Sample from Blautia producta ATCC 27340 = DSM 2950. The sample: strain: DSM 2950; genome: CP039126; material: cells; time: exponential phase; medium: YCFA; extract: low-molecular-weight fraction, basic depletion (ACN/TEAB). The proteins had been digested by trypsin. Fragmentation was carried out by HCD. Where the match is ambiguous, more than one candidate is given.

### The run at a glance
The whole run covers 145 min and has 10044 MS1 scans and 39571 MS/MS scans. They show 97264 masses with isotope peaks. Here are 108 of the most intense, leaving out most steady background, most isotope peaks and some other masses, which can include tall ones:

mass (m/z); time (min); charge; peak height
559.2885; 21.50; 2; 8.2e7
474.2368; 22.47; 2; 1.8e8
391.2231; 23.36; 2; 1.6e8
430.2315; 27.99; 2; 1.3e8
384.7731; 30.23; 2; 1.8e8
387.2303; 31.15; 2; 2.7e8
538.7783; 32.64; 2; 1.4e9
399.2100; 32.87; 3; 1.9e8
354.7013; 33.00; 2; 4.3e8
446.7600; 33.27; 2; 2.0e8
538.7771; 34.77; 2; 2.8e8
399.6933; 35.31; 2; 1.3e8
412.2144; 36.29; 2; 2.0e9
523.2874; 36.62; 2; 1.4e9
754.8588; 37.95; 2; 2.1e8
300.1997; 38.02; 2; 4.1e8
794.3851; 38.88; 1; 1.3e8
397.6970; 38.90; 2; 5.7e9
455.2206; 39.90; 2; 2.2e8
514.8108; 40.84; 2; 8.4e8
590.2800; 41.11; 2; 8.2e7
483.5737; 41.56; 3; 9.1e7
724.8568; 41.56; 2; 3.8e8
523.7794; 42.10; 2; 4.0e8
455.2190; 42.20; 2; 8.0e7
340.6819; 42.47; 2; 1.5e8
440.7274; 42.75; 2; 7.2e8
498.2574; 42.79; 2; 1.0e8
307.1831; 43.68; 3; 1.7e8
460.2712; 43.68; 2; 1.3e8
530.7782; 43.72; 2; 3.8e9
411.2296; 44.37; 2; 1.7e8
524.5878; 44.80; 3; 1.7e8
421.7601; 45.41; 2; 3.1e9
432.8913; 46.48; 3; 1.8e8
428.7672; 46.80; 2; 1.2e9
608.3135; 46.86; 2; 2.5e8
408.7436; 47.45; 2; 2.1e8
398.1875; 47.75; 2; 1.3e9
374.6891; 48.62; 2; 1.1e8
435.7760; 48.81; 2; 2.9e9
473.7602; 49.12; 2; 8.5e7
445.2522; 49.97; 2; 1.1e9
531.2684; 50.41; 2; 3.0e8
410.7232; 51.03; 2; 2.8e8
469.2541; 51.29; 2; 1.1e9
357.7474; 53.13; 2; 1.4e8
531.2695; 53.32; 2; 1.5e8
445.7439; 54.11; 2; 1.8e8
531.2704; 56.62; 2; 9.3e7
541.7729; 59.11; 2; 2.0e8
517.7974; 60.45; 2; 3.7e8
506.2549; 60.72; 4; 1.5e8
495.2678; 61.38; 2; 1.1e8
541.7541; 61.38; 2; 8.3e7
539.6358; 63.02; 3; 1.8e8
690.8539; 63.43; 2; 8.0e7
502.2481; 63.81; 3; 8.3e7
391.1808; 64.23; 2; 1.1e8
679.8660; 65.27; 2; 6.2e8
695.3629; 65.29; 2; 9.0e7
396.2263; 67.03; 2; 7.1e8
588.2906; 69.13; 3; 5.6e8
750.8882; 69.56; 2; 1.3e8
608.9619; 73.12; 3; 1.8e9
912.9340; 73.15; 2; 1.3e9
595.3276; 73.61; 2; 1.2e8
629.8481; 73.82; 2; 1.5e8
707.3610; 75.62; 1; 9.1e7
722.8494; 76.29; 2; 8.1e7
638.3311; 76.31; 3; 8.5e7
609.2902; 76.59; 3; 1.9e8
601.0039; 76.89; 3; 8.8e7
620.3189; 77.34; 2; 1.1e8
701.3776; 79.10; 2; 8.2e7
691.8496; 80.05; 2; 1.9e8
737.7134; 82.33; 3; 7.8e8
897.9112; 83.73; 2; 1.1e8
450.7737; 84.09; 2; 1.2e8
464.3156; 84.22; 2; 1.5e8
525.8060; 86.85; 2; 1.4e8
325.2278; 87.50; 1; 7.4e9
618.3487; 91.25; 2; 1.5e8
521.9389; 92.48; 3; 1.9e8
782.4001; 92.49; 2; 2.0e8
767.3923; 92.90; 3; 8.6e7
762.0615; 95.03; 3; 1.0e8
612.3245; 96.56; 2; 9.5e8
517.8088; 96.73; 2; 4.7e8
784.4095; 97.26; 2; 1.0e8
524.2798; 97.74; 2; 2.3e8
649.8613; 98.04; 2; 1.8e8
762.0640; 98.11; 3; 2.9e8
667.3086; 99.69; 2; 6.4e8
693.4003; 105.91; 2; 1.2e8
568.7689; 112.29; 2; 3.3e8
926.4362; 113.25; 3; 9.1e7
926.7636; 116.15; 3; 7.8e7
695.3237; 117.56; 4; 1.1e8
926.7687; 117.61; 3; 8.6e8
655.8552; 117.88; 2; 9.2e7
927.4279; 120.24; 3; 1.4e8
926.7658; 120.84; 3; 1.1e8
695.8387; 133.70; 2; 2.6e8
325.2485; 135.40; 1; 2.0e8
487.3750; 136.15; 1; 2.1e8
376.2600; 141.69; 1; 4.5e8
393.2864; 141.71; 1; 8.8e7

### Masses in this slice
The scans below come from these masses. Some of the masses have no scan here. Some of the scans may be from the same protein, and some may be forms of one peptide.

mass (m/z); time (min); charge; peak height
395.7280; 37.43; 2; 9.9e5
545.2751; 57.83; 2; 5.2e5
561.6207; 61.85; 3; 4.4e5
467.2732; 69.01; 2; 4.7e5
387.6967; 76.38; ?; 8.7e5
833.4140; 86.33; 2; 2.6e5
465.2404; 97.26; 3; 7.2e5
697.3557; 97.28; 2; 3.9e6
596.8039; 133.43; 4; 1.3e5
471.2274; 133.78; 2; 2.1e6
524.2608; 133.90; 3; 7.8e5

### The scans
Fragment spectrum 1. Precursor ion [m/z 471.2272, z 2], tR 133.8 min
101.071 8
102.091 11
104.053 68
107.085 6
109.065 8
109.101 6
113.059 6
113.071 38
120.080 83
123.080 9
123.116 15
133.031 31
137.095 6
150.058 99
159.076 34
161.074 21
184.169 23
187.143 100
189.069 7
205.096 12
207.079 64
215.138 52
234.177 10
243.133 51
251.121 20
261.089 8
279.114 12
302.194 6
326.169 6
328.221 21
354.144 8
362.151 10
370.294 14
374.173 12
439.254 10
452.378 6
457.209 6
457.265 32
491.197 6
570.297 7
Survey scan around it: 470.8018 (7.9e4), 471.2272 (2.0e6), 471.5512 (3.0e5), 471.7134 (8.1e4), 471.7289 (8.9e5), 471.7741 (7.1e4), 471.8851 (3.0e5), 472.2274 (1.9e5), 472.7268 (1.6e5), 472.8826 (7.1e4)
Fragment matches:
mz,ion
104.053,immonium M
120.080,immonium F
150.058,y_1
187.143,a_2
189.069,y_2-H2O
205.096,internal FG
207.079,y_2
215.138,b_2
243.133,internal LE
251.121,internal MF-CO
261.089,internal EM
279.114,internal MF
328.221,b_3
354.144,y_3
374.173,internal LEM
439.254,b_4-H2O
457.265,b_4
570.297,b_5-H2O
First choice: TILEMFGM (prob. 99%)

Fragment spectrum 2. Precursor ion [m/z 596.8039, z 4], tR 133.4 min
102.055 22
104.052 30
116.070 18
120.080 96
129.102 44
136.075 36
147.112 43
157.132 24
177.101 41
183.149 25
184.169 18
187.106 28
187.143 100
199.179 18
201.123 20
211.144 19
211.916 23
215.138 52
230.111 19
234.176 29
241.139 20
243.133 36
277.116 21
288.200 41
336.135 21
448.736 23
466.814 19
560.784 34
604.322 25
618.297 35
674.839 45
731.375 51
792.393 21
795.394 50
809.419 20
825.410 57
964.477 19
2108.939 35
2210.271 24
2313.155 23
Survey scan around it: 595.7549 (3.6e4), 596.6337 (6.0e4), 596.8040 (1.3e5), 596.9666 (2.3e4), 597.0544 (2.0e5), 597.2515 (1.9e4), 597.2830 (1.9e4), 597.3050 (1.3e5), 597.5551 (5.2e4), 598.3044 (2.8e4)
Fragment matches:
mz,ion
102.055,immonium E
104.052,immonium M
120.080,immonium F
129.102,y_1-H2O
147.112,y_1
187.143,a_2
215.138,b_2
243.133,internal LE
336.135,internal MFG
560.784,y_10^2
604.322,y_5
618.297,y_11^2
674.839,y_12^2
731.375,y_13^2
792.393,b_7
795.394,p^3
825.410,y_15^2
First choice: TILEMFGMILDGCKDLEEAKK (prob. 90%)

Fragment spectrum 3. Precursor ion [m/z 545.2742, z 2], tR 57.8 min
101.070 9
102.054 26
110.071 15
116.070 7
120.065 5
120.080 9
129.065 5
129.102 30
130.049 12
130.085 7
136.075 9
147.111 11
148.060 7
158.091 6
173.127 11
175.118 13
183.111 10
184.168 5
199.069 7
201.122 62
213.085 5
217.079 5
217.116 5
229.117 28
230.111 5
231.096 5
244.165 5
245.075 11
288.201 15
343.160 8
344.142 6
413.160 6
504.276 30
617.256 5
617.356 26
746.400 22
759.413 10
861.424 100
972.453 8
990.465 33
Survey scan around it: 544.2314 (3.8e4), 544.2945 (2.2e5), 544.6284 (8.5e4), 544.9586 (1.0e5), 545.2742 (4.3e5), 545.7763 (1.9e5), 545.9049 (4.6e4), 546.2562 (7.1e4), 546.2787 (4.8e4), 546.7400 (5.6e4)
Fragment matches:
mz,ion
102.054,immonium E
158.091,y_1-NH3
175.118,y_1
199.069,internal SE-H2O
201.122,a_2
217.079,internal SE
229.117,b_2
245.075,internal ED
288.201,y_2
344.142,b_3
504.276,y_4
617.356,y_5
746.400,y_6
861.424,y_7
972.453,y_8-H2O
990.465,y_8
First choice: VEDELSELR (prob. 99%)

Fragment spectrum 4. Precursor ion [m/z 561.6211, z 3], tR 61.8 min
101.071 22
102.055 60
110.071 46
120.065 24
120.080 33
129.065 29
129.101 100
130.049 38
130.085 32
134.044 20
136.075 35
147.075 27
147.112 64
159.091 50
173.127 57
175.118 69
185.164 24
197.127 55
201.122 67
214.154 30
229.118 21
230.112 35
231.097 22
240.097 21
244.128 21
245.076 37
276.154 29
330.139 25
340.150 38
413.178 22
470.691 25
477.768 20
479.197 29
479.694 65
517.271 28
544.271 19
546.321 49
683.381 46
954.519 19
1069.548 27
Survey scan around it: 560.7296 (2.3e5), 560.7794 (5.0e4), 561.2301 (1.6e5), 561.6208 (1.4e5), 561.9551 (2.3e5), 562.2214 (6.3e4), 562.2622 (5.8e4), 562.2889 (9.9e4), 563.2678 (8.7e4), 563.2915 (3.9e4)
Fragment matches:
mz,ion
101.071,a_1
110.071,immonium H
129.101,y_1-H2O
130.085,y_1-NH3
147.112,y_1
159.091,immonium W
214.154,a_2
340.150,b_3-NH3
477.768,y_9^2
546.321,y_5
683.381,y_6
954.519,y_9
1069.548,y_10
First choice: QIDAWDGTIHGQTIK (prob. 90%)

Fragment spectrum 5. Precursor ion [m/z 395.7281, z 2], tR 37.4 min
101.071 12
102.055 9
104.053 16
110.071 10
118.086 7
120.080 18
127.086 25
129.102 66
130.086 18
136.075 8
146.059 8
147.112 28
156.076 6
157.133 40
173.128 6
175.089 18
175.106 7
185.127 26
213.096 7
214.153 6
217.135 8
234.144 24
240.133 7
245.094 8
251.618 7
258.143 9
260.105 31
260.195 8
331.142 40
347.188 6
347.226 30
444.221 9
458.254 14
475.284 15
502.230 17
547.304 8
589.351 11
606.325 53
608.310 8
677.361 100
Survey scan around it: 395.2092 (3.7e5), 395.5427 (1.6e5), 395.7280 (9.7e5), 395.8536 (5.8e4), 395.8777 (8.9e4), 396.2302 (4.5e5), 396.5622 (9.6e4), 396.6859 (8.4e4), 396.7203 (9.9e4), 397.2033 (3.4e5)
Fragment matches:
mz,ion
101.071,immonium Q
104.053,immonium M
129.102,y_1-H2O
130.086,y_1-NH3
147.112,y_1
157.133,a_2
185.127,b_2
234.144,y_2
260.105,internal MQ
331.142,internal AMQ
347.226,y_3
444.221,b_4
458.254,y_4-NH3
475.284,y_4
606.325,y_5
677.361,y_6
First choice: IAMQISK (prob. 99%)

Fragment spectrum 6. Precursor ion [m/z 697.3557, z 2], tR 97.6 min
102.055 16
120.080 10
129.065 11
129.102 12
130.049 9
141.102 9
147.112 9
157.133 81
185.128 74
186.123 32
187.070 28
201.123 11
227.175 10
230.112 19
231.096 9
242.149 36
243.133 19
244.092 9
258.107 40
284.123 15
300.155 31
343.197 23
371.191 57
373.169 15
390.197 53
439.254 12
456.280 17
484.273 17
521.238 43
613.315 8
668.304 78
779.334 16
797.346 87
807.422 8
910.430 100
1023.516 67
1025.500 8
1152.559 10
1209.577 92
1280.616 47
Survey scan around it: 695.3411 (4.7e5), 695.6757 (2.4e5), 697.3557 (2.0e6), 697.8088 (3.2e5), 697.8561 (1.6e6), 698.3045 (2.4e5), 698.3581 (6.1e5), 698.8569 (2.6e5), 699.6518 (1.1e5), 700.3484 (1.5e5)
Fragment matches:
mz,ion
102.055,immonium E
120.080,immonium F
129.065,internal AG
129.102,y_1-H2O
147.112,y_1
157.133,a_2
185.128,b_2
187.070,internal GE
227.175,internal LL
242.149,b_3
243.133,internal EL
244.092,internal NE
258.107,internal AGE
300.155,internal GEL
343.197,a_4
371.191,b_4
373.169,y_3-NH3
390.197,y_3
456.280,a_5
484.273,b_5
521.238,y_4
668.304,y_5
779.334,y_6-H2O
797.346,y_6
910.430,y_7
1023.516,y_8
1152.559,y_9
1209.577,y_10
1280.616,y_11
First choice: IAGELLEFMNEK (prob. 99%)

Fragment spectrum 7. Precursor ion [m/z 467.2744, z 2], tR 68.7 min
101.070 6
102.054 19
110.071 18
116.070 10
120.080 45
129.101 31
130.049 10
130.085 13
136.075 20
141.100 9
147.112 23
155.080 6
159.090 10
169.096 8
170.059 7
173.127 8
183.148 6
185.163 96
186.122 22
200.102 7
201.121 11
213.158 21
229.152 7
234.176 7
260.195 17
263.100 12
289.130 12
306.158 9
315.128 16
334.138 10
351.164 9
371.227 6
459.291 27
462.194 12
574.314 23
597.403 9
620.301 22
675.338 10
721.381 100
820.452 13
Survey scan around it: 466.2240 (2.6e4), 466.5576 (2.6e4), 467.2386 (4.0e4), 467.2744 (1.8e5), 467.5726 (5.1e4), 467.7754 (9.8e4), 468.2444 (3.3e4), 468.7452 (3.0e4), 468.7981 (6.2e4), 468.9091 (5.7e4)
Fragment matches:
mz,ion
101.070,immonium Q
120.080,immonium F
129.101,y_1-H2O
130.085,y_1-NH3
147.112,y_1
185.163,a_2
200.102,internal AQ
213.158,b_2
260.195,y_2
263.100,internal FD
315.128,internal DAQ
334.138,internal FDA
371.227,y_3-NH3
459.291,y_4
462.194,internal FDAQ
574.314,y_5
721.381,y_6
820.452,y_7
First choice: LVFDAQLK (prob. 99%)

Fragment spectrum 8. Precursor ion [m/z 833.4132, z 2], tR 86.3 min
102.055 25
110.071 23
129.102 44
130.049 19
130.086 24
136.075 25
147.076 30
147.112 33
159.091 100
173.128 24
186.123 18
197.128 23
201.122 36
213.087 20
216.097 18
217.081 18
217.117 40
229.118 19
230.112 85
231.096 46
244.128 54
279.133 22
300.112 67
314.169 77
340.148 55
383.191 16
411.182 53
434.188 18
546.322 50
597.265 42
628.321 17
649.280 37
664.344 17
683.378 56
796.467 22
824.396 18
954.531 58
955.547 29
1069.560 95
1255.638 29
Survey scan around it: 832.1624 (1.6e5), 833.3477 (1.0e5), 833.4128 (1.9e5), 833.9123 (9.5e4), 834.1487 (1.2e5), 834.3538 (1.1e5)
Relative to scan 4, the neutral mass is about 17.03 Da lighter. Recurring here: scan 4's y_1, y_5, y_6, y_9 and y_10.
Fragment matches:
mz,ion
110.071,immonium H
129.102,y_1-H2O
130.086,y_1-NH3
147.112,y_1
159.091,immonium W
197.128,a_2
201.122,internal ID-CO
229.118,internal ID
230.112,internal QT
340.148,b_3
383.191,a_4
411.182,b_4
546.322,y_5
597.265,b_5
628.321,y_11^2
683.378,y_6
796.467,y_7
824.396,p-H2O^2
954.531,y_9
1069.560,y_10
1255.638,y_11
First choice: (pyro)-QIDAWDGTIHGQTIK (prob. 99%)

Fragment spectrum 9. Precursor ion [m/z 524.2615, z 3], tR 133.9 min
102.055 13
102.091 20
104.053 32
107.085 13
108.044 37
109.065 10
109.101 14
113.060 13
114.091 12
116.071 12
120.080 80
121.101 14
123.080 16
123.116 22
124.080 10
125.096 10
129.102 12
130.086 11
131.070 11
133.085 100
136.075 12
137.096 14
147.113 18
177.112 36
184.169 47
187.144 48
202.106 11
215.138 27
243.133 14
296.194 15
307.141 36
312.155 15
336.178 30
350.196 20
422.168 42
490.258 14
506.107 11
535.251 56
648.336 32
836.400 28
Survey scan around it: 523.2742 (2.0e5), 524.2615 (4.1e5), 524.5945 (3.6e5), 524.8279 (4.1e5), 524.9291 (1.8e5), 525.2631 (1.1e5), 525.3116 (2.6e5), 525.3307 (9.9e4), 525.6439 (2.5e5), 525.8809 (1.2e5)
Fragment matches:
mz,ion
102.055,immonium E
104.053,immonium M
120.080,immonium F
129.102,y_1-H2O
130.086,y_1-NH3
147.113,y_1
187.144,a_2
215.138,b_2
243.133,internal LE
307.141,y_3
422.168,y_4
535.251,y_5
648.336,y_6
836.400,y_8
First choice: TILEMFGMILDGCK (prob. 90%)

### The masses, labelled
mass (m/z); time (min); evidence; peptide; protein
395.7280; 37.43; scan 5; IAMQISK; PspA/IM30 family protein (A0ABX6JD27)
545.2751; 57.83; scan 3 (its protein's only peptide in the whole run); VEDELSELR; prmA (rests on one peptide)
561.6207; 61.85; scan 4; QIDAWDGTIHGQTIK; Uncharacterized protein (A0ABX6J427)
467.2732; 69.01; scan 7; LVFDAQLK; PspA/IM30 family protein (A0ABX6JD27)
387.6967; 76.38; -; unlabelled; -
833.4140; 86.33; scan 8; (pyro)-QIDAWDGTIHGQTIK; Uncharacterized protein (A0ABX6J427)
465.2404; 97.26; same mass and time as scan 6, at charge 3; IAGELLEFMNEK; Uncharacterized protein (A0ABX6JEF5)
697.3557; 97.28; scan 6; IAGELLEFMNEK; Uncharacterized protein (A0ABX6JEF5)
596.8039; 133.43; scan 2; TILEMFGMILDGCKDLEEAKK; Uncharacterized protein (A0ABX6JFC5)
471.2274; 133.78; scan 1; TILEMFGM; Uncharacterized protein (A0ABX6JFC5)
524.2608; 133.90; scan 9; TILEMFGMILDGCK; Uncharacterized protein (A0ABX6JFC5)

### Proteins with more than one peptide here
- Scans 1, 2 and 9: 3 peptides of Uncharacterized protein (GXM18_09100, A0ABX6JFC5). These scans cover residues 12-32 of its 46 residues.
- Scans 5 and 7: 2 peptides of PspA/IM30 family protein (GXM18_22635, A0ABX6JD27). These scans cover residues 87-94 and 230-236 of its 254 residues.